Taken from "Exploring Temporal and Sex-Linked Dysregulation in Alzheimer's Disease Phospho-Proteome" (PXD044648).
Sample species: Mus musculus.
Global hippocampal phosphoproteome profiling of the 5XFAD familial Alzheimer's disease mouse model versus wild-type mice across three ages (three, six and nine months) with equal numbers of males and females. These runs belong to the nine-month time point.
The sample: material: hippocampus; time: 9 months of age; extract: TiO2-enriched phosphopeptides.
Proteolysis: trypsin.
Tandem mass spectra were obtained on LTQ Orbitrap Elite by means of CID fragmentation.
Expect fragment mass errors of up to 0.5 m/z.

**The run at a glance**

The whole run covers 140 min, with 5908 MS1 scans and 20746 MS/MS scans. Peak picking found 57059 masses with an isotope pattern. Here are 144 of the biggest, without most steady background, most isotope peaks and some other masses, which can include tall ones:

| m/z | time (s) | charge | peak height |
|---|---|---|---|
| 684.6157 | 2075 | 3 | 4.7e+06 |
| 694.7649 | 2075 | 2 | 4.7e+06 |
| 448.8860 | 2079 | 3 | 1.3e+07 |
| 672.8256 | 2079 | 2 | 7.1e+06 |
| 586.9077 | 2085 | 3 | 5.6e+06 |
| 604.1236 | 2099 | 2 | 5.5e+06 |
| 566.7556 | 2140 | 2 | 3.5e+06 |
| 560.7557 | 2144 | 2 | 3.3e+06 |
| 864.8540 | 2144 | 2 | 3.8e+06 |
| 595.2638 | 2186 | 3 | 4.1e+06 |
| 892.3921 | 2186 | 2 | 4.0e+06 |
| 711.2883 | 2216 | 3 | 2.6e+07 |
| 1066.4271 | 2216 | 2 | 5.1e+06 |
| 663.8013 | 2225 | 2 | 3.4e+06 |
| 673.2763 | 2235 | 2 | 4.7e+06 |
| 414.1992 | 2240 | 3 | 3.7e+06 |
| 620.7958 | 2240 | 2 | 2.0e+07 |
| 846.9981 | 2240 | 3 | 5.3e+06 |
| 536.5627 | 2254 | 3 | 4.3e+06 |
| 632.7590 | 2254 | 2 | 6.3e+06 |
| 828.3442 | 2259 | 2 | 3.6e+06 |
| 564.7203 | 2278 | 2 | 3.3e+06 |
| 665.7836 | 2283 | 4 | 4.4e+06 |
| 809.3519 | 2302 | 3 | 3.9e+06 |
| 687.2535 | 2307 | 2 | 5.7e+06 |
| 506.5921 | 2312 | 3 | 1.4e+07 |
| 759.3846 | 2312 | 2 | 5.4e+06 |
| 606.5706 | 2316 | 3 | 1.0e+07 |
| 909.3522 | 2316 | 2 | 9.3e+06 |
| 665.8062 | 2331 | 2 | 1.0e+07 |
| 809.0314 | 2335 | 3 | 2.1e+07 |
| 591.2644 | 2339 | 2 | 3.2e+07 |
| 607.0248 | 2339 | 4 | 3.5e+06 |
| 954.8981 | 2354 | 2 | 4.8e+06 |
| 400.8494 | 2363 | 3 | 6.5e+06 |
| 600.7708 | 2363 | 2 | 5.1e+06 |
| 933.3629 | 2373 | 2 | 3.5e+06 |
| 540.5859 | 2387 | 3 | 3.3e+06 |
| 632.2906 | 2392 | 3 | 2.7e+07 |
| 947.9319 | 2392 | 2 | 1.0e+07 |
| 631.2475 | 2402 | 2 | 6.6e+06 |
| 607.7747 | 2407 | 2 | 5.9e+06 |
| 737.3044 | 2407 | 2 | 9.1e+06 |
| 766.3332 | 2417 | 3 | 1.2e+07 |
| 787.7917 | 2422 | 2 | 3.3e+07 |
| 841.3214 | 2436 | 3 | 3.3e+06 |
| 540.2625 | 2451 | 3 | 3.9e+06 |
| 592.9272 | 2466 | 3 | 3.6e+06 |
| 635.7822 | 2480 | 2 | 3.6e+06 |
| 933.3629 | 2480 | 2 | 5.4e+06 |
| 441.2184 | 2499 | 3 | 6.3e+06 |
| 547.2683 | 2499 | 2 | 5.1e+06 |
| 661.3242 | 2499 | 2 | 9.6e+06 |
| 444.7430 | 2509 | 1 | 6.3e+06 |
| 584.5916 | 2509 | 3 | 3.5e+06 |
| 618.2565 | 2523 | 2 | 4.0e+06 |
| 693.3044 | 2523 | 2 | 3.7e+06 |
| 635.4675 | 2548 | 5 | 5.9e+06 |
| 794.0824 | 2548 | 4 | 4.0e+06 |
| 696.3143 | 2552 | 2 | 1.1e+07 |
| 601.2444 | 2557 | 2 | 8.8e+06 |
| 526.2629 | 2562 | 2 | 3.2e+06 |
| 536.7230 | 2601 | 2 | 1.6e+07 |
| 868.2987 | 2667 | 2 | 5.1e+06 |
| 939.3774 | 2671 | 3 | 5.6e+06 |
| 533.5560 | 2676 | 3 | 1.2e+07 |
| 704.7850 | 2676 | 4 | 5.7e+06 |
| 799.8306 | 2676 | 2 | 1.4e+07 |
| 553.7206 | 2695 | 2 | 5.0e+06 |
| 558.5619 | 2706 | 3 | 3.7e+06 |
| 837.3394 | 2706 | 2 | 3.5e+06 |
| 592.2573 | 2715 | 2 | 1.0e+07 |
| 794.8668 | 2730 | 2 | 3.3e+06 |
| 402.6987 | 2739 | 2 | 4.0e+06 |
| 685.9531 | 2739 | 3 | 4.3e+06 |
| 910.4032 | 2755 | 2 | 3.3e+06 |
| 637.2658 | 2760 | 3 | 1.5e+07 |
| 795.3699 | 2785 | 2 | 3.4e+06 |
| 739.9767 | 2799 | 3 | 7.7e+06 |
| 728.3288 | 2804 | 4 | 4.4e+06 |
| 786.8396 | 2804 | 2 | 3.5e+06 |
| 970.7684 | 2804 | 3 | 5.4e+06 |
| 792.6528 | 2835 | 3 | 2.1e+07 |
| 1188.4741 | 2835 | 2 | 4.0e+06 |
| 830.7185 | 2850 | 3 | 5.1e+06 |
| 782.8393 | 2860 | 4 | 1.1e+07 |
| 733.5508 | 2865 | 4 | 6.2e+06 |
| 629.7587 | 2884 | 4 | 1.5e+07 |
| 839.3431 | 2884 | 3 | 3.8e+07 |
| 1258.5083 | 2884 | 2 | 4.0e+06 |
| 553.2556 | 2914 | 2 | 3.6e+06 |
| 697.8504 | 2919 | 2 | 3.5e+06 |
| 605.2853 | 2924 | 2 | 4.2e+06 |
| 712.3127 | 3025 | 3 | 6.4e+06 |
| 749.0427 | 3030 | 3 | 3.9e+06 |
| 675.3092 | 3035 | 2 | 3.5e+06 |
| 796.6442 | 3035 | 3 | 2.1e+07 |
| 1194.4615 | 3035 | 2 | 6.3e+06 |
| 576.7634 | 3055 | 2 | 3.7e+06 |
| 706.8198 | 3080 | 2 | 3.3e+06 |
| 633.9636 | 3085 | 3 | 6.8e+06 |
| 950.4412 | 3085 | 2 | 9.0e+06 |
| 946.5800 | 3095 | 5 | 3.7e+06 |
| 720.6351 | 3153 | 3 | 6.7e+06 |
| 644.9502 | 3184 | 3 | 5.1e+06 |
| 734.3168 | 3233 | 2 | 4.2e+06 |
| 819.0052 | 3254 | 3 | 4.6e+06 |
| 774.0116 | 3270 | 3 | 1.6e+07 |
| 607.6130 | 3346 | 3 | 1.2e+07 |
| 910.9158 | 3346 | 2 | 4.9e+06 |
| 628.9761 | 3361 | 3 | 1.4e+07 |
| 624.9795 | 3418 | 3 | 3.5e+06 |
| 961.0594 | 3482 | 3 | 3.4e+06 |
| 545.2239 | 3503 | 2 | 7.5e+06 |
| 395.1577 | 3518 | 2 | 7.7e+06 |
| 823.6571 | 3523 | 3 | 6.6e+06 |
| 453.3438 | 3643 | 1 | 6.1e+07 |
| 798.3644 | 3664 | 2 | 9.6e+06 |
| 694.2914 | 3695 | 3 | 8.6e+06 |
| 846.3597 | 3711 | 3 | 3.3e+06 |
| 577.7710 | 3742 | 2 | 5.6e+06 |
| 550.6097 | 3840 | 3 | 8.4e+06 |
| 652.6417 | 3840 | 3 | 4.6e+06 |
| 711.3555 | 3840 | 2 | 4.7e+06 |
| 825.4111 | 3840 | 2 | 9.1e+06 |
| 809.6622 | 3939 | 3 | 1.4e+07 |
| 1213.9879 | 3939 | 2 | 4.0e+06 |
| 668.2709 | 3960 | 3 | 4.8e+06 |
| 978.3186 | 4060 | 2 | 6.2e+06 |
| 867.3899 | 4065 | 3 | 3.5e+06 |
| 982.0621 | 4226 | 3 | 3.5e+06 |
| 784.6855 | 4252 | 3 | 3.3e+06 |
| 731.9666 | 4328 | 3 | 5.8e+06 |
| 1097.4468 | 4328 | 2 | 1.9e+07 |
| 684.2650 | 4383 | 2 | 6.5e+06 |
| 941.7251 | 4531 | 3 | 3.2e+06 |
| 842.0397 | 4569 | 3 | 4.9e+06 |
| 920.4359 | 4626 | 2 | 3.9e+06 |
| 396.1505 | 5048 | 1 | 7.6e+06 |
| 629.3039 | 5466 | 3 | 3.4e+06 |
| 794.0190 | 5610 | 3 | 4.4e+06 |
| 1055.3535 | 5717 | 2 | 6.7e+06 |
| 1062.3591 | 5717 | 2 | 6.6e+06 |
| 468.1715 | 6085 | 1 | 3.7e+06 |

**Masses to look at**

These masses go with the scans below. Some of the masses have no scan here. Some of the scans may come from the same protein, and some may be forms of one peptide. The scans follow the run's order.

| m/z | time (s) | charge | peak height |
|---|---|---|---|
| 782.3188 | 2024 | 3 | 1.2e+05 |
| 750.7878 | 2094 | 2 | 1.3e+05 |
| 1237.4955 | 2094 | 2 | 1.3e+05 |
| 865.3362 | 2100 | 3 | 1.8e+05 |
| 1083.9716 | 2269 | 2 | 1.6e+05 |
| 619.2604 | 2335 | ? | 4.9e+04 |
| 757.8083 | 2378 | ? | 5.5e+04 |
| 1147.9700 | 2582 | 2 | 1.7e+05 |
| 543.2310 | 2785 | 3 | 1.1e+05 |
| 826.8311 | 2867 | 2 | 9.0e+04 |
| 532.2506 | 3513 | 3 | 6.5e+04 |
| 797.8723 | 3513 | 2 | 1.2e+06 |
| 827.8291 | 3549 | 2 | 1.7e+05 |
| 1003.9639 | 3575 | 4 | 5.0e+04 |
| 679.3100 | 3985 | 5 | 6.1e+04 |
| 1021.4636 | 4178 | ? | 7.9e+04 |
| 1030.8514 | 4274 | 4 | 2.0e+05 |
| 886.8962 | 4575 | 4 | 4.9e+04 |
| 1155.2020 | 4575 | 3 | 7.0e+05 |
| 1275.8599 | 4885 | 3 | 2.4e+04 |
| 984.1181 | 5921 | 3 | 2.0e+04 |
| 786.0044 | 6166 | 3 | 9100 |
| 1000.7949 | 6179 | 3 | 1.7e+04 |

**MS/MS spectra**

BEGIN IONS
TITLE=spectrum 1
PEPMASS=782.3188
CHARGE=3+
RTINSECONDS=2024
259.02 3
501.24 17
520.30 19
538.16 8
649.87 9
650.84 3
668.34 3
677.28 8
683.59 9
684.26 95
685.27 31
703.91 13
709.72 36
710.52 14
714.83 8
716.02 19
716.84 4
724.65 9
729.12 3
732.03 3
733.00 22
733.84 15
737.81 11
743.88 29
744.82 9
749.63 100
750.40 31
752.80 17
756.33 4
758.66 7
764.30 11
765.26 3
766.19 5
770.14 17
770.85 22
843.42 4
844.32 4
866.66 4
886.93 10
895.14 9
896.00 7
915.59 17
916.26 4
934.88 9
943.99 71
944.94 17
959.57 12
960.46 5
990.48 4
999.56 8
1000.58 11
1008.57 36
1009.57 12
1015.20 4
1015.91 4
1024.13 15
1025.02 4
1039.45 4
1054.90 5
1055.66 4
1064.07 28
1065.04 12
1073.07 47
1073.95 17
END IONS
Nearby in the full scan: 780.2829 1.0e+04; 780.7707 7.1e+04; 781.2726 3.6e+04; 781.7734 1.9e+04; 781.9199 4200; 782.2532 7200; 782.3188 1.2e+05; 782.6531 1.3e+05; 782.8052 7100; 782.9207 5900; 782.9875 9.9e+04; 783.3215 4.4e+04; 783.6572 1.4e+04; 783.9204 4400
Interpretation: AEEEGGSEEEGSDRS[Phospho]PQESKK (high, 85%) / AEEEGGSEEEGSDRSPQES[Phospho]KK (very low, 10%)
Ion assignments, taking the likeliest candidate:
1039.45	y8
520.30	y8^2
649.87	y11^2
843.42	y14^2
886.93	y15^2
915.59	y16^2
943.99	y17^2
1008.57	y18^2
1073.07	y19^2
732.03	b14^2
866.66	y16-H3PO4^2
895.14	y17-H3PO4^2
959.57	y18-H3PO4^2
999.56	y18-H2O^2
1024.13	y19-H3PO4^2
1064.07	y19-H2O^2
766.19	b15-H3PO4^2
749.63	prec-H3PO4^3

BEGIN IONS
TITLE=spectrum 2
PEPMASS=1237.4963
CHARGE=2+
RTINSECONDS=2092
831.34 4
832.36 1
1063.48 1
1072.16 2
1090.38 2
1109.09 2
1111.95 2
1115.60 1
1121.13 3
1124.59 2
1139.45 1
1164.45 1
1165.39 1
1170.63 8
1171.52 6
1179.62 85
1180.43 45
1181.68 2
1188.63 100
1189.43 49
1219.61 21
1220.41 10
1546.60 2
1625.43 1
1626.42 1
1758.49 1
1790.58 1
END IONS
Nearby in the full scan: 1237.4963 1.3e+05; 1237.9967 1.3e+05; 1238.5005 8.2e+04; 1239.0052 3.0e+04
Interpretation: EKAEEEGGS[Phospho]EEEGSDRSPQESK (moderate, 75%) / EKAEEEGGSEEEGSDRS[Phospho]PQESK (very low, 5%) / EKAEEEGGSEEEGS[Phospho]DRSPQESK (very low, 5%)
Ion assignments, taking the likeliest candidate:
831.34	y7
1090.38	y10
1219.61	y11
1121.13	b20^2
1546.60	y14-H3PO4
1625.43	b15-H2O
1072.16	b20-H3PO4^2
1111.95	b20-H2O^2
1188.63	prec-H3PO4^2
832.36	y7 iso1

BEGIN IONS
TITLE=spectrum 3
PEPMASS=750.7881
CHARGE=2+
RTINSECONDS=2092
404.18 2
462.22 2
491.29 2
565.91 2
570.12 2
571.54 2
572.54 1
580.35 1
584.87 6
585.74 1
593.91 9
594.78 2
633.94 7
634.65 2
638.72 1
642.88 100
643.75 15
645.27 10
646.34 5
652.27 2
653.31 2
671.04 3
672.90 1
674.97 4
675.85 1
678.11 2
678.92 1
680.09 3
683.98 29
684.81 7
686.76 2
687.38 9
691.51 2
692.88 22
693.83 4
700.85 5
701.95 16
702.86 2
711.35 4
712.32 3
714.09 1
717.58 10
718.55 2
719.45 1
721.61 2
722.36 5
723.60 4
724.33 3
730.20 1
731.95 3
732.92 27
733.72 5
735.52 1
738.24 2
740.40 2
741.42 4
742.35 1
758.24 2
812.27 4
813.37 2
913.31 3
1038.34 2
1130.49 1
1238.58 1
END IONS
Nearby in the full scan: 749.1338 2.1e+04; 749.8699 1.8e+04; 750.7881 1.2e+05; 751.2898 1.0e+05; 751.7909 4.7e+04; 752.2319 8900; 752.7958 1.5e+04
Interpretation: ESPGGC[Carbamidomethyl]TS[Phospho]PGSQEK (high, 95%)
Ion assignments:
645.27	y6
812.27	y7
913.31	y8
565.91	y10^2
642.88	y12^2
593.91	y12-H3PO4^2
570.12	b6-H2O
758.24	b8-H3PO4
701.95	prec-H3PO4^2
646.34	y6 iso1
813.37	y7 iso1

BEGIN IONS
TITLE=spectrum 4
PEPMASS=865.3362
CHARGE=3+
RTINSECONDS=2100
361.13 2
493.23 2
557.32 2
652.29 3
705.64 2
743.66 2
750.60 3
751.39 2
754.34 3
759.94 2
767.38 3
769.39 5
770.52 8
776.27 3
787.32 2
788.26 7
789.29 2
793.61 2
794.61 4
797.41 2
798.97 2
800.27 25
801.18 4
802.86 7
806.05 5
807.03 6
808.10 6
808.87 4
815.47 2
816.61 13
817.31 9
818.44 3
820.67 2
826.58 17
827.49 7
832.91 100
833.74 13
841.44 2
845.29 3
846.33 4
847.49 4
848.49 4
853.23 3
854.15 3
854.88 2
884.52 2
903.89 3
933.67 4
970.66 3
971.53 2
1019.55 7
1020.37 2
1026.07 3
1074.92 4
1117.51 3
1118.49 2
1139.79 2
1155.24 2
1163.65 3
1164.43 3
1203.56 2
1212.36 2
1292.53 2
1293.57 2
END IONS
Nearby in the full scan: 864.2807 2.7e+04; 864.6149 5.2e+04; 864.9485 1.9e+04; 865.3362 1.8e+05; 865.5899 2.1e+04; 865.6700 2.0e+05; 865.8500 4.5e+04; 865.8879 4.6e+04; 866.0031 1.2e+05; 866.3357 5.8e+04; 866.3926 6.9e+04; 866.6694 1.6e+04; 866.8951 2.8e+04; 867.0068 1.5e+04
Interpretation: AVEEQGDDQDS[Phospho]EKS[Phospho]KPAGSDGER (high, 85%)
Ion assignments:
788.26	y8
754.34	y13^2
1019.55	y18^2
1117.51	b20^2
970.66	y18-H3PO4^2
1163.65	y21-H3PO4^2
826.58	y15-H3PO4^2 or b8-H2O
832.91	prec-H3PO4^3
789.29	y8 iso1

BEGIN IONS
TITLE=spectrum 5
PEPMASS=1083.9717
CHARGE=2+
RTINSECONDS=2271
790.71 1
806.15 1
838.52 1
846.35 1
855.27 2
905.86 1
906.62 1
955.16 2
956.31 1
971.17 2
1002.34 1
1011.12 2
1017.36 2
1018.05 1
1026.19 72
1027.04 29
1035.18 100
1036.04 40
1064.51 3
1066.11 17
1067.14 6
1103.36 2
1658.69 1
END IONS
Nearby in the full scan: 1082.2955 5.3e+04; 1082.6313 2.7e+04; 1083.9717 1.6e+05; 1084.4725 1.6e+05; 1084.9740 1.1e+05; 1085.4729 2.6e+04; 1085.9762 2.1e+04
Interpretation: EEAEEKEEEPEAEKS[Phospho]PVK (high, 90%)
Ion assignments:
1064.51	y9
955.16	y16^2
1103.36	b9
1035.18	prec-H3PO4^2

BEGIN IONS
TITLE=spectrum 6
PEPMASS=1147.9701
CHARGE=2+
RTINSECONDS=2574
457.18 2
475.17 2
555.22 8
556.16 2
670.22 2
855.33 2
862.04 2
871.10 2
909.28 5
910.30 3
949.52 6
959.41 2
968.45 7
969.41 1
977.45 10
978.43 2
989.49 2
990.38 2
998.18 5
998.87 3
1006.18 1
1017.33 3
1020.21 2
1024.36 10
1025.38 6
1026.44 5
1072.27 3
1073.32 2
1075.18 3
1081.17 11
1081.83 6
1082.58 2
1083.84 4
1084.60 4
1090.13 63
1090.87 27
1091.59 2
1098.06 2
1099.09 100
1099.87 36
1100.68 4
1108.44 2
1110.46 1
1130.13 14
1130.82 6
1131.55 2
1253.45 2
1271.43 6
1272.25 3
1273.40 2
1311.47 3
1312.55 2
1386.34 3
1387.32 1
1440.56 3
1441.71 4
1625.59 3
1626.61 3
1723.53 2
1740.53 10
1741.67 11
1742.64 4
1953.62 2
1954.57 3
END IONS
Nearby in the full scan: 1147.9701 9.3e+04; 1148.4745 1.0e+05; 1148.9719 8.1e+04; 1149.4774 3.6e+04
Interpretation: GKPGVDGY[Phospho]NGSRGDPGY[Phospho]PGER (low, 45%) / WLHSGRGDDASEEGQNGS[Phospho]SPK via the M+1 peak (very low, 10%) / GKPGVDGYNGS[Phospho]RGDPGY[Phospho]PGER (very low, 10%)
Ion assignments, taking the likeliest candidate:
1441.71	y13
968.45	b9
1440.56	b14
1084.60	a11
969.41	b9 iso1

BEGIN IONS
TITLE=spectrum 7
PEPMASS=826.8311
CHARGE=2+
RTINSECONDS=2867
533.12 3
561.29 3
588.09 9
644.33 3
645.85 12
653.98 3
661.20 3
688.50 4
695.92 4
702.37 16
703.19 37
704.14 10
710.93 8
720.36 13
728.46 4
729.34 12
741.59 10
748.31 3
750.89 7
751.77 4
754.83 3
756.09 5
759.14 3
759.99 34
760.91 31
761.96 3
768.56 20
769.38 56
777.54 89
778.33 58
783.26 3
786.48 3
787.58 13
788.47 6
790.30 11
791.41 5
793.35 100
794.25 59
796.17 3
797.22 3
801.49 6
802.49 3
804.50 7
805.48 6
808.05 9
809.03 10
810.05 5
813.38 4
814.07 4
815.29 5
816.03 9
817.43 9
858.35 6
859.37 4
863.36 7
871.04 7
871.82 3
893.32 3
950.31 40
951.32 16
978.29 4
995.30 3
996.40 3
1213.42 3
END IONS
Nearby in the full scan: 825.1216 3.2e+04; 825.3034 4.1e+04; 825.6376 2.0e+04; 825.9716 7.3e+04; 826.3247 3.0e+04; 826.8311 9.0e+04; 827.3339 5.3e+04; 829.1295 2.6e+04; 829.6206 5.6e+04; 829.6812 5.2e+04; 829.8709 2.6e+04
Interpretation: HGSYENAVHS[Phospho]GALDD via the M+1 peak (high, 90%)
Ion assignments:
794.25	y7
893.32	y8
729.34	y13^2
858.35	b8
995.30	b9
645.85	b12^2
702.37	b13^2
759.99	b14^2
720.36	y13-H2O^2
710.93	b14-H3PO4^2
777.54	prec-H3PO4^2
817.43	prec-H2O^2
859.37	b8 iso1

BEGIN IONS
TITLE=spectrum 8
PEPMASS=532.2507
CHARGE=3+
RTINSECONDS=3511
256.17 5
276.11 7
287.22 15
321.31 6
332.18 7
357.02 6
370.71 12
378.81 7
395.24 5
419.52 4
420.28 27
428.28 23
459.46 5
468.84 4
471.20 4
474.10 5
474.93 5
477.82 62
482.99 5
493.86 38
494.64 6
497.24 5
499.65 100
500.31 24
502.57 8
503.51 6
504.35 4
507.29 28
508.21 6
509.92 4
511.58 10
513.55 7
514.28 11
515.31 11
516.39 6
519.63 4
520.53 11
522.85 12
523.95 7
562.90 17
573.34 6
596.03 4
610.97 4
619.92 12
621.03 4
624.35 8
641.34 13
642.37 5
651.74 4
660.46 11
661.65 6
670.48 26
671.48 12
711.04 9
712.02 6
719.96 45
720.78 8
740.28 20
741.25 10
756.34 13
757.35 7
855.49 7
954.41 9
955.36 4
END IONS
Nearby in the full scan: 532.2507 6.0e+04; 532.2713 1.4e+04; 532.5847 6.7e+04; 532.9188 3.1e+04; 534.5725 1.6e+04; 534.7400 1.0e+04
Interpretation: GVVTNGLDVS[Phospho]PAEEK (very high, 99%)
Ion assignments:
276.11	y2
573.34	y5
287.22	y5^2
740.28	y6
370.71	y6^2
420.28	y7^2
954.41	y8
477.82	y8^2
562.90	y10^2
619.92	y11^2
670.48	y12^2
719.96	y13^2
256.17	b3
471.20	b5
641.34	b7
756.34	b8
378.81	b8^2
855.49	b9
428.28	b9^2
660.46	b13^2
711.04	y13-H2O^2
511.58	b11-H3PO4^2 or b10^2
499.65	prec-H3PO4^3
741.25	y6 iso1
757.35	b8 iso1
955.36	y8 iso1

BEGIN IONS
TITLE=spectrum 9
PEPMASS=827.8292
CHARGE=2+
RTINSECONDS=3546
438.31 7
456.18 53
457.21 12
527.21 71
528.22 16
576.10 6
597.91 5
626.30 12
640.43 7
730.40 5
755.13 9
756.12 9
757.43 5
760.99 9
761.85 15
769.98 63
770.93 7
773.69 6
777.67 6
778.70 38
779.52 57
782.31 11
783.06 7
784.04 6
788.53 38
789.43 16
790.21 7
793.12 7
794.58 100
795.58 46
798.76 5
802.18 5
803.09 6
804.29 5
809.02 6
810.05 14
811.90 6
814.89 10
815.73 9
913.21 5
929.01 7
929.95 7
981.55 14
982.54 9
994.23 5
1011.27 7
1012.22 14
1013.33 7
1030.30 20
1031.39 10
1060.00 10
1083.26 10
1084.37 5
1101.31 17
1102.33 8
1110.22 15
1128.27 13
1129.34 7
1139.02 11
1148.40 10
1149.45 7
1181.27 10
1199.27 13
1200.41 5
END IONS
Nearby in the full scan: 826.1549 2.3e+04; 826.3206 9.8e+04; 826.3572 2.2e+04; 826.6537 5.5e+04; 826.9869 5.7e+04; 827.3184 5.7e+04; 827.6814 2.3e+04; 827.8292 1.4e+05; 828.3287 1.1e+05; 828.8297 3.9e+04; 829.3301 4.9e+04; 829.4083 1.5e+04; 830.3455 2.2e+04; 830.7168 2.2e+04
Interpretation: EMDMS[Phospho]PEEVAPSPR (very high, 99%)
Ion assignments:
456.18	y4
527.21	y5
626.30	y6
981.55	y9
1148.40	y10
1128.27	b9
1199.27	b10
576.10	b5-H3PO4
802.18	b7-H3PO4
1011.27	b8-H2O
1030.30	b9-H3PO4
1110.22	b9-H2O
1101.31	b10-H3PO4
1181.27	b10-H2O
778.70	prec-H3PO4^2
457.21	y4 iso1
528.22	y5 iso1
982.54	y9 iso1
1031.39	b9-H3PO4 iso1
1102.33	b10-H3PO4 iso1
1129.34	b9 iso1
1149.45	y10 iso1
1200.41	b10 iso1

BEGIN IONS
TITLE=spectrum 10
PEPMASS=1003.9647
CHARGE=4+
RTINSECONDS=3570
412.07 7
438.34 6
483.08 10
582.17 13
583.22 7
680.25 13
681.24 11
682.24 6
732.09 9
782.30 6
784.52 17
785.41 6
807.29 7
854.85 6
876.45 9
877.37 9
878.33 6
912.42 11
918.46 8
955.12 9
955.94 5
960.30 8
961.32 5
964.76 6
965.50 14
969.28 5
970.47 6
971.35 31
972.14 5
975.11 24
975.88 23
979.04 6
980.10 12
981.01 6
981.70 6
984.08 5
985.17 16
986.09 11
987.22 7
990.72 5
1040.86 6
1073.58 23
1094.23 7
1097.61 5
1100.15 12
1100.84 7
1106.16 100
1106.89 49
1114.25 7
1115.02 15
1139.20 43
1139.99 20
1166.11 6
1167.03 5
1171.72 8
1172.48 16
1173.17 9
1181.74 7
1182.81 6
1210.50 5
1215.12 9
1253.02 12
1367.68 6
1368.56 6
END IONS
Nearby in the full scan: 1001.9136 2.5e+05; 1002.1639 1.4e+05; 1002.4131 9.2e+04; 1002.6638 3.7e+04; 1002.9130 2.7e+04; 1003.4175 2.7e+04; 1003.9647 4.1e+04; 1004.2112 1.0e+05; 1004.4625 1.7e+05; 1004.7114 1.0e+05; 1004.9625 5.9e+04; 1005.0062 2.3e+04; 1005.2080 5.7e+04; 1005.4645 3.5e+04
Interpretation: QENGAVVPLQAGDGEEGPAPQPHS[Phospho]PPSTKT[Phospho]PPANGAPPR (low, 55%) / QENGAVVPLQAGDGEEGPAPQPHS[Phospho]PPS[Phospho]TKTPPANGAPPR (very low, 20%) / QENGAVVPLQAGDGEEGPAPQPHS[Phospho]PPST[Phospho]KTPPANGAPPR (very low, 10%)
Ion assignments, taking the likeliest candidate:
876.45	y9
784.52	y15^2
985.17	y18^2
1097.61	y20^2
732.09	y20^3
1181.74	y22^2
1367.68	y26^2
912.42	y26^3
1106.16	y32^3
1139.20	y33^3
412.07	b4-NH3
483.08	b5-NH3
582.17	b6-NH3
680.25	b7-H2O
583.22	b6-NH3 iso1

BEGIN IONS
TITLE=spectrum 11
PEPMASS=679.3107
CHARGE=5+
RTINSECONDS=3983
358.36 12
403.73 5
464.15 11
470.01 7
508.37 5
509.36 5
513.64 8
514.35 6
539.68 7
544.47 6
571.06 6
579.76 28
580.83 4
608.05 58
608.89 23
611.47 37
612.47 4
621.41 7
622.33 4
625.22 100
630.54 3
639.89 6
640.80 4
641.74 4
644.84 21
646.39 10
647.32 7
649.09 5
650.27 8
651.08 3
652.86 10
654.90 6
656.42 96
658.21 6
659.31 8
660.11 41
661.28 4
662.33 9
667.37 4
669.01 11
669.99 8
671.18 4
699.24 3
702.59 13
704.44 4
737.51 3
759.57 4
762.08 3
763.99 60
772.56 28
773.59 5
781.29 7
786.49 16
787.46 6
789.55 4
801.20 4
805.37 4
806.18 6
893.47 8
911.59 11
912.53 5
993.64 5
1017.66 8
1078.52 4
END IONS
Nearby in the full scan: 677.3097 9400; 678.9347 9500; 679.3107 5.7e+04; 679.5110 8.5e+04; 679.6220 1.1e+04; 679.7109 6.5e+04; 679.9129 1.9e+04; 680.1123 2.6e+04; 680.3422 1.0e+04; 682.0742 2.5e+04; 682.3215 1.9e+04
Interpretation: SSS[Phospho]PTSHWKPLAPDPSDDEHDPVDSISRPR (low, 45%) / S[Phospho]SSPTSHWKPLAPDPSDDEHDPVDSISRPR (very low, 15%) / SSSPTS[Phospho]HWKPLAPDPSDDEHDPVDSISRPR (very low, 15%) / SS[Phospho]SPTSHWKPLAPDPSDDEHDPVDSISRPR (very low, 10%)
Ion assignments, taking the likeliest candidate:
358.36	y6^2
608.05	y16^3
646.39	y17^3
702.59	y19^3
772.56	y21^3
763.99	b7
1078.52	b9
644.84	b11^2
993.64	b18^2
893.47	b24^3
737.51	b14-H3PO4^2
911.59	y16^2 or y8-H2O
660.11	prec-H3PO4^5

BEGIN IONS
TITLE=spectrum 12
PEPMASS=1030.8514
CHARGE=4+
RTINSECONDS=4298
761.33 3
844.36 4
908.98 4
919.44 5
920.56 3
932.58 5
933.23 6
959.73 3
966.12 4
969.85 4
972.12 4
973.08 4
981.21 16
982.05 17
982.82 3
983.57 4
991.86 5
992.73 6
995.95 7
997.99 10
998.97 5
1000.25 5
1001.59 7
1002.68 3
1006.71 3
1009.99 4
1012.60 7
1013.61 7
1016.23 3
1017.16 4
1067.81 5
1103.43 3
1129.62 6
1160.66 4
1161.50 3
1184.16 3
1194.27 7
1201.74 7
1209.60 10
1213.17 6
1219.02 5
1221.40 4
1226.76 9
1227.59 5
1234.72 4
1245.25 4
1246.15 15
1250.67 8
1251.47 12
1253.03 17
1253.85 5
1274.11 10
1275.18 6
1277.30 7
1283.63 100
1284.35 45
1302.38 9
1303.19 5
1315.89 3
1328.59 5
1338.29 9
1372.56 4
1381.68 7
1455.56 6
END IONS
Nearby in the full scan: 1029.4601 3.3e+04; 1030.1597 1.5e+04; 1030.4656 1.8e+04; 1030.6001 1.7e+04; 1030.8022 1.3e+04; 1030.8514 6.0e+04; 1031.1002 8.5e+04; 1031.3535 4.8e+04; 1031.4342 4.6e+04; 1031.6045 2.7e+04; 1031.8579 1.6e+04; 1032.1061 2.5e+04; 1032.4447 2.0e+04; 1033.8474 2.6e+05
Interpretation: not identified

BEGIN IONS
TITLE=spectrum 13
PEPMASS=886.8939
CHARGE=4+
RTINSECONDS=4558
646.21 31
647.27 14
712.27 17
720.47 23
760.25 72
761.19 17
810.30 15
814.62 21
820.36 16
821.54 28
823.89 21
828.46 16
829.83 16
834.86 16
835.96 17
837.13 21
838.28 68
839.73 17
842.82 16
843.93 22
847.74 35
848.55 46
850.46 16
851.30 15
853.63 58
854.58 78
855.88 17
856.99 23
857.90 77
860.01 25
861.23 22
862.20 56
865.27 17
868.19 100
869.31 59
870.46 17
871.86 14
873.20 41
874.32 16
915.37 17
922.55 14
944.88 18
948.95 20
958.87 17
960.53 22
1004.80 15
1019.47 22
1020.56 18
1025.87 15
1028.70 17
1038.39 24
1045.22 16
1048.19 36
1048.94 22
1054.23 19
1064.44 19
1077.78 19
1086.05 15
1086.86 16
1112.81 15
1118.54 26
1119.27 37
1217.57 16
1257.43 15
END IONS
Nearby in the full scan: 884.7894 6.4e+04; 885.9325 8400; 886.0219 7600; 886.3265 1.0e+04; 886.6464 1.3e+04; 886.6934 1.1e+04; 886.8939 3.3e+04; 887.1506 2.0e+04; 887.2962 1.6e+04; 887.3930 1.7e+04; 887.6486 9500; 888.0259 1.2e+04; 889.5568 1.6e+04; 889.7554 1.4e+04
Interpretation: AELAPETTET[Phospho]PVET[Phospho]PETVQATDLSLNPEEGSK via the M+1 peak (very low, 20%) / AELAPETTET[Phospho]PVETPET[Phospho]VQATDLSLNPEEGSK via the M+1 peak (very low, 10%) / AELAPETTET[Phospho]PVETPETVQAT[Phospho]DLSLNPEEGSK via the M+1 peak (very low, 10%) / AELAPETT[Phospho]ETPVET[Phospho]PETVQATDLSLNPEEGSK via the M+1 peak (very low, 5%)
Ion assignments, taking the likeliest candidate:
646.21	y6
760.25	y7
873.20	y8
960.53	y9
1048.19	y19^2
712.27	b7
1028.70	b18^2
862.20	prec-H3PO4^4
647.27	y6 iso1
761.19	y7 iso1
874.32	y8 iso1

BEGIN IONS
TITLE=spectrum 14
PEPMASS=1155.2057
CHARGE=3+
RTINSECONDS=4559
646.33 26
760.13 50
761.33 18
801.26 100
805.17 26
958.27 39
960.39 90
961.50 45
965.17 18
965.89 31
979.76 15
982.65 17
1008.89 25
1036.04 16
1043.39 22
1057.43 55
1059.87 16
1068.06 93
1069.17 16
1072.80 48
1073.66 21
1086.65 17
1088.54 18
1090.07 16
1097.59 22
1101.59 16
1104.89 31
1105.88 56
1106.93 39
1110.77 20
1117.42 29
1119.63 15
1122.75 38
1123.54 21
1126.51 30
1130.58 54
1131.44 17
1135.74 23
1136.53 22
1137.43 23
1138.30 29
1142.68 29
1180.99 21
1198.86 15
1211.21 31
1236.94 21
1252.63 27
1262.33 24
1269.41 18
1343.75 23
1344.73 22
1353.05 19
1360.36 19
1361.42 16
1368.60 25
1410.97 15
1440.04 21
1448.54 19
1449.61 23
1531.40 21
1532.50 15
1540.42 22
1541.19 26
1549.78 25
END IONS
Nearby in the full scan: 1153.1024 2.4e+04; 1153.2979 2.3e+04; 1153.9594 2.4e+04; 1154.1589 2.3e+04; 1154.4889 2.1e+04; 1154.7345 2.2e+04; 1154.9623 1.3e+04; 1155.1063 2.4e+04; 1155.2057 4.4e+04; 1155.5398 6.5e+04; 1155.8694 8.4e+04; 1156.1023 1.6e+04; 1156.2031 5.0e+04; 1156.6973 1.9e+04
Interpretation: AELAPETTET[Phospho]PVETPETVQATDLSLNPEEGSK (very low, 30%) / AELAPETT[Phospho]ETPVETPETVQATDLSLNPEEGSK (very low, 25%) / AELAPET[Phospho]TETPVETPETVQATDLSLNPEEGSK (very low, 25%) / AELAPETTETPVET[Phospho]PETVQATDLSLNPEEGSK (very low, 10%)
Ion assignments, taking the likeliest candidate:
646.33	y6
760.13	y7
960.39	y9
958.27	y18^2
1008.89	y19^2
1072.80	y20^2
1540.42	y28^2
1448.54	b13
1549.78	b14
1252.63	b23^2 or y23-H2O^2
1343.75	b25-H2O^2 or y13-NH3
961.50	y9 iso1

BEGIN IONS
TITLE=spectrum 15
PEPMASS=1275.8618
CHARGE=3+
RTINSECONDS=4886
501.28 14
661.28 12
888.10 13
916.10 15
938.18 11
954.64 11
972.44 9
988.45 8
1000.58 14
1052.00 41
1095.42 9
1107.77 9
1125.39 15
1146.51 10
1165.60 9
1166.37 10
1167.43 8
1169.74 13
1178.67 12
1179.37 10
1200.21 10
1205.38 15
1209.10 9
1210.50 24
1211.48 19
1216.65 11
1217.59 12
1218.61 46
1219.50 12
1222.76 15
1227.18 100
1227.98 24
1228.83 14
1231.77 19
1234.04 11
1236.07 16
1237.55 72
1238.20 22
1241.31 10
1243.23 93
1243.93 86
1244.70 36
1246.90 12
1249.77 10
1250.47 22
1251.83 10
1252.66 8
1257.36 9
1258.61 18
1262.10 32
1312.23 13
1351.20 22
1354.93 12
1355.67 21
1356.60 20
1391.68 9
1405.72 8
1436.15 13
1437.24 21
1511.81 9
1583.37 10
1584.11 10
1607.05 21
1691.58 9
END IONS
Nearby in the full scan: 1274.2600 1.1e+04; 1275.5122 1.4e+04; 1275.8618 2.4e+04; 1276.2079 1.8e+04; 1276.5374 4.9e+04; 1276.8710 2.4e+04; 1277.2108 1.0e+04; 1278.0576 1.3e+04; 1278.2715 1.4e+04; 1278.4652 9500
Interpretation: GAEQDNPNQYSWGENYAASSGLMSTS[Phospho]PELC[Carbamidomethyl]PTQR (high, 85%)
Ion assignments:
661.28	y5
1000.58	y8
1355.67	y11
916.10	y16^2
1125.39	y20^2
1218.61	y22^2
1354.93	y24^2
1236.07	b23^2
1583.37	b29^2
1250.47	y10-H2O
938.18	y18-H3PO4^2
1169.74	y22-H3PO4^2
1227.18	b23-H2O^2
501.28	y4 or b5
1243.23	prec-H3PO4^3
1356.60	y11 iso1

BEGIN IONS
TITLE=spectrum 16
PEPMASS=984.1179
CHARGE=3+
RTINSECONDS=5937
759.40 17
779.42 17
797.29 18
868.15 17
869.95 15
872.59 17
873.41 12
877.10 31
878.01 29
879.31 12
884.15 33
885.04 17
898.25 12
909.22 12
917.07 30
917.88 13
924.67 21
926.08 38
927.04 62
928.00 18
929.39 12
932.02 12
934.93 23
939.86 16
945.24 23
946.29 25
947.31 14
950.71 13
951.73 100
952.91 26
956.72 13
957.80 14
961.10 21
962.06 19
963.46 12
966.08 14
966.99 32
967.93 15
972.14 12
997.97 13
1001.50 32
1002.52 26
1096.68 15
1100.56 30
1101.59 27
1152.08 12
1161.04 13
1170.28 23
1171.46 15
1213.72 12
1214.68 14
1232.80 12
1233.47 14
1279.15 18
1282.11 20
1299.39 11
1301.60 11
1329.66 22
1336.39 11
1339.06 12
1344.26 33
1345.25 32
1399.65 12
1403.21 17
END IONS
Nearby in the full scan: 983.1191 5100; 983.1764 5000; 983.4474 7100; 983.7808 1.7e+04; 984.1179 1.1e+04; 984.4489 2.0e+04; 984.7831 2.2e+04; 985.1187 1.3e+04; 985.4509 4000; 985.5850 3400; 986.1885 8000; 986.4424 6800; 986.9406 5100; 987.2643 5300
Interpretation: RLSNGS[Phospho]IDSTDDTS[Phospho]QIVELQELLEK (very low, 10%) / RLSNGSIDS[Phospho]TDDTS[Phospho]QIVELQELLEK (very low, 10%) / RLSNGS[Phospho]IDS[Phospho]TDDTSQIVELQELLEK (very low, 10%) / RLS[Phospho]NGSIDSTDDTS[Phospho]QIVELQELLEK (very low, 10%)
Ion assignments, taking the likeliest candidate:
759.40	y6
872.59	y7
1001.50	y8
1100.56	y9
1213.72	y10
926.08	b16^2
1096.68	b19^2
877.10	b16-H3PO4^2
917.07	b16-H2O^2
1232.80	b22-H3PO4^2
951.73	prec-H3PO4^3
873.41	y7 iso1
1002.52	y8 iso1

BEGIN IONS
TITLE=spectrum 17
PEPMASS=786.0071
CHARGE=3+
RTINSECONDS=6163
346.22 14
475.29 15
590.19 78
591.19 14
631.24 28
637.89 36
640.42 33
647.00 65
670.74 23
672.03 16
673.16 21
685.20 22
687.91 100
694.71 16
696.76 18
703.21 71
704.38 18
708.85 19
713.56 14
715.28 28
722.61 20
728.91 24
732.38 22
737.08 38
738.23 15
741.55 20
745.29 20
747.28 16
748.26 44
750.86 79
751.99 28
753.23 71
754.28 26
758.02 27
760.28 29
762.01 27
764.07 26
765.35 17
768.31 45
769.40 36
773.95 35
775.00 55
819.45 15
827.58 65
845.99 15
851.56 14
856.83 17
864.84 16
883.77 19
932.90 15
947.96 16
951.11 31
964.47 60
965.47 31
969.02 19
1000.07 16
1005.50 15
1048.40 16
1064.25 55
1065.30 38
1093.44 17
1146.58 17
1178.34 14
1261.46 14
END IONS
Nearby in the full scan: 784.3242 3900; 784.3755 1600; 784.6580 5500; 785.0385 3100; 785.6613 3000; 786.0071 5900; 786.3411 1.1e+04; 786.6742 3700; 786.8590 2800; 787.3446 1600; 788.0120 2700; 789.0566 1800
Interpretation: SASS[Phospho]S[Phospho]EELINTLNFLDEAQK (very low, 25%) / SAS[Phospho]SS[Phospho]EELINTLNFLDEAQK (very low, 20%) / SAS[Phospho]S[Phospho]SEELINTLNFLDEAQK (very low, 15%) / S[Phospho]ASSS[Phospho]EELINTLNFLDEAQK (very low, 15%)
Ion assignments, taking the likeliest candidate:
346.22	y3
475.29	y4
590.19	y5
703.21	y6
964.47	y8
647.00	y11^2
760.28	y13^2
951.11	b8
1064.25	b9
1178.34	b10
640.42	b11^2
696.76	b12^2
827.58	b14^2
883.77	b15^2
685.20	y6-H2O
631.24	b11-H2O^2
687.91	b12-H2O^2
753.23	prec-H3PO4^3
704.38	y6 iso1
965.47	y8 iso1
1065.30	b9 iso1

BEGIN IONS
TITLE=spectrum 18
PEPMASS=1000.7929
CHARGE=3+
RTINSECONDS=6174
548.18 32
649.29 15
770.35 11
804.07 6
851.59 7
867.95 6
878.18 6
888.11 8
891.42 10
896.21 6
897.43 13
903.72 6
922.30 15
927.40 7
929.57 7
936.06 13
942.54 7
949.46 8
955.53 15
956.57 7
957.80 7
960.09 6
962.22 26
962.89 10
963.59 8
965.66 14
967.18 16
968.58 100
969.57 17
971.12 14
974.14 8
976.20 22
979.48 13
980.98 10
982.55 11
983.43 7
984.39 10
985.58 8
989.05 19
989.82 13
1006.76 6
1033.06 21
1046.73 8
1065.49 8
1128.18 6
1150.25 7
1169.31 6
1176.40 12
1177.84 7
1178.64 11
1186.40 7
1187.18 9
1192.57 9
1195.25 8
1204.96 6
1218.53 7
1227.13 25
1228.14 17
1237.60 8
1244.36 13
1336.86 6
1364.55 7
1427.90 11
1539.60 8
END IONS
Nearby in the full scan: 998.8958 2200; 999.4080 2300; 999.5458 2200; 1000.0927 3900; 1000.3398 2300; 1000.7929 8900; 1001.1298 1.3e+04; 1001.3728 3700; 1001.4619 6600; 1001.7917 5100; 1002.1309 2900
Interpretation: DSELS[Phospho]PPTSAPSLVSFDDLAELTGQDTK (moderate, 70%) / DS[Phospho]ELSPPTSAPSLVSFDDLAELTGQDTK (very low, 15%)
Ion assignments, taking the likeliest candidate:
548.18	y5
649.29	y6
891.42	y8
962.22	y9
1539.60	y14
770.35	y14^2
1195.25	y23^2
1065.49	b10
963.59	b18^2
1176.40	b22^2
1227.13	b23^2
1427.90	b27^2
896.21	b9-H3PO4
976.20	b9-H2O
971.12	b19-H3PO4^2
1006.76	b20-H3PO4^2

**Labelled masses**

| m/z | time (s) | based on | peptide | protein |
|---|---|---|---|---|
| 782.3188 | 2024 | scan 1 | AEEEGGSEEEGSDRS[Phospho]PQESKK (site uncertain) | Nefm |
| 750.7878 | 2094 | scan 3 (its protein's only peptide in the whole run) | ESPGGC[Carbamidomethyl]TS[Phospho]PGSQEK | Map9 (rests on one peptide) |
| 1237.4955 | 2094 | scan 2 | EKAEEEGGS[Phospho]EEEGSDRSPQESK (site uncertain) | Nefm |
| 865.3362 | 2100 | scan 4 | AVEEQGDDQDS[Phospho]EKS[Phospho]KPAGSDGER | Hnrnpul2 |
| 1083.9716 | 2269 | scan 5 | EEAEEKEEEPEAEKS[Phospho]PVK | Nefm |
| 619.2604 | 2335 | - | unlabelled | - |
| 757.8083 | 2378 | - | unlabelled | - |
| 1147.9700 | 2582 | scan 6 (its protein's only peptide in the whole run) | GKPGVDGY[Phospho]NGSRGDPGY[Phospho]PGER (only a guess) | Col4a4, if the peptide is right (rests on one peptide) |
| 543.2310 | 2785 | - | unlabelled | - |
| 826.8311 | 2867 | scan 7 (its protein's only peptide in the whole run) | HGSYENAVHS[Phospho]GALDD via the M+1 peak | Tcp1 (rests on one peptide) |
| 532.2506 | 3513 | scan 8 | GVVTNGLDVS[Phospho]PAEEK | Nefm |
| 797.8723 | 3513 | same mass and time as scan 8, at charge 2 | GVVTNGLDVS[Phospho]PAEEK | Nefm |
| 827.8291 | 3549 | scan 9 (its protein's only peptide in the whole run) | EMDMS[Phospho]PEEVAPSPR | Trim32 (rests on one peptide) |
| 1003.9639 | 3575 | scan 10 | QENGAVVPLQAGDGEEGPAPQPHS[Phospho]PPSTKT[Phospho]PPANGAPPR (site uncertain) | Prrt2 |
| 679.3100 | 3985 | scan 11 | SSS[Phospho]PTSHWKPLAPDPSDDEHDPVDSISRPR (site uncertain) | Myo18a |
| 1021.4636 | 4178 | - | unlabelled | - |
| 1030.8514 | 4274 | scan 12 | unlabelled | - |
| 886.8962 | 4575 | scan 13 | AELAPETTET[Phospho]PVET[Phospho]PETVQATDLSLNPEEGSK via the M+1 peak (only a guess) | Prrt2, if the peptide is right |
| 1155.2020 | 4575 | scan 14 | AELAPETTET[Phospho]PVETPETVQATDLSLNPEEGSK (site uncertain) | Prrt2 |
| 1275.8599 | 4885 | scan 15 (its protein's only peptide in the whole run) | GAEQDNPNQYSWGENYAASSGLMSTS[Phospho]PELC[Carbamidomethyl]PTQR | Pank4 (rests on one peptide) |
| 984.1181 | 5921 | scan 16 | RLSNGS[Phospho]IDSTDDTS[Phospho]QIVELQELLEK (only a guess) | Ppfia2, if the peptide is right |
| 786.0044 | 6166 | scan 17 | SASS[Phospho]S[Phospho]EELINTLNFLDEAQK (only a guess) | Ehbp1, if the peptide is right |
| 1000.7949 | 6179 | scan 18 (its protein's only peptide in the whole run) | DSELS[Phospho]PPTSAPSLVSFDDLAELTGQDTK (uncertain) | Tnip1, if the peptide is right (rests on one peptide) |

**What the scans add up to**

- Scans 1, 2, 5 and 8: 4 peptides of Neurofilament medium polypeptide (Nefm, P08553). These scans cover residues 488-505, 707-729 and 760-774 of its 848 residues.
- Scans 10 and 14: 2 peptides of Proline-rich transmembrane protein 2 (Prrt2, E9PUL5). These scans cover residues 65-96 and 185-223 of its 346 residues. Scan 13 may belong here too.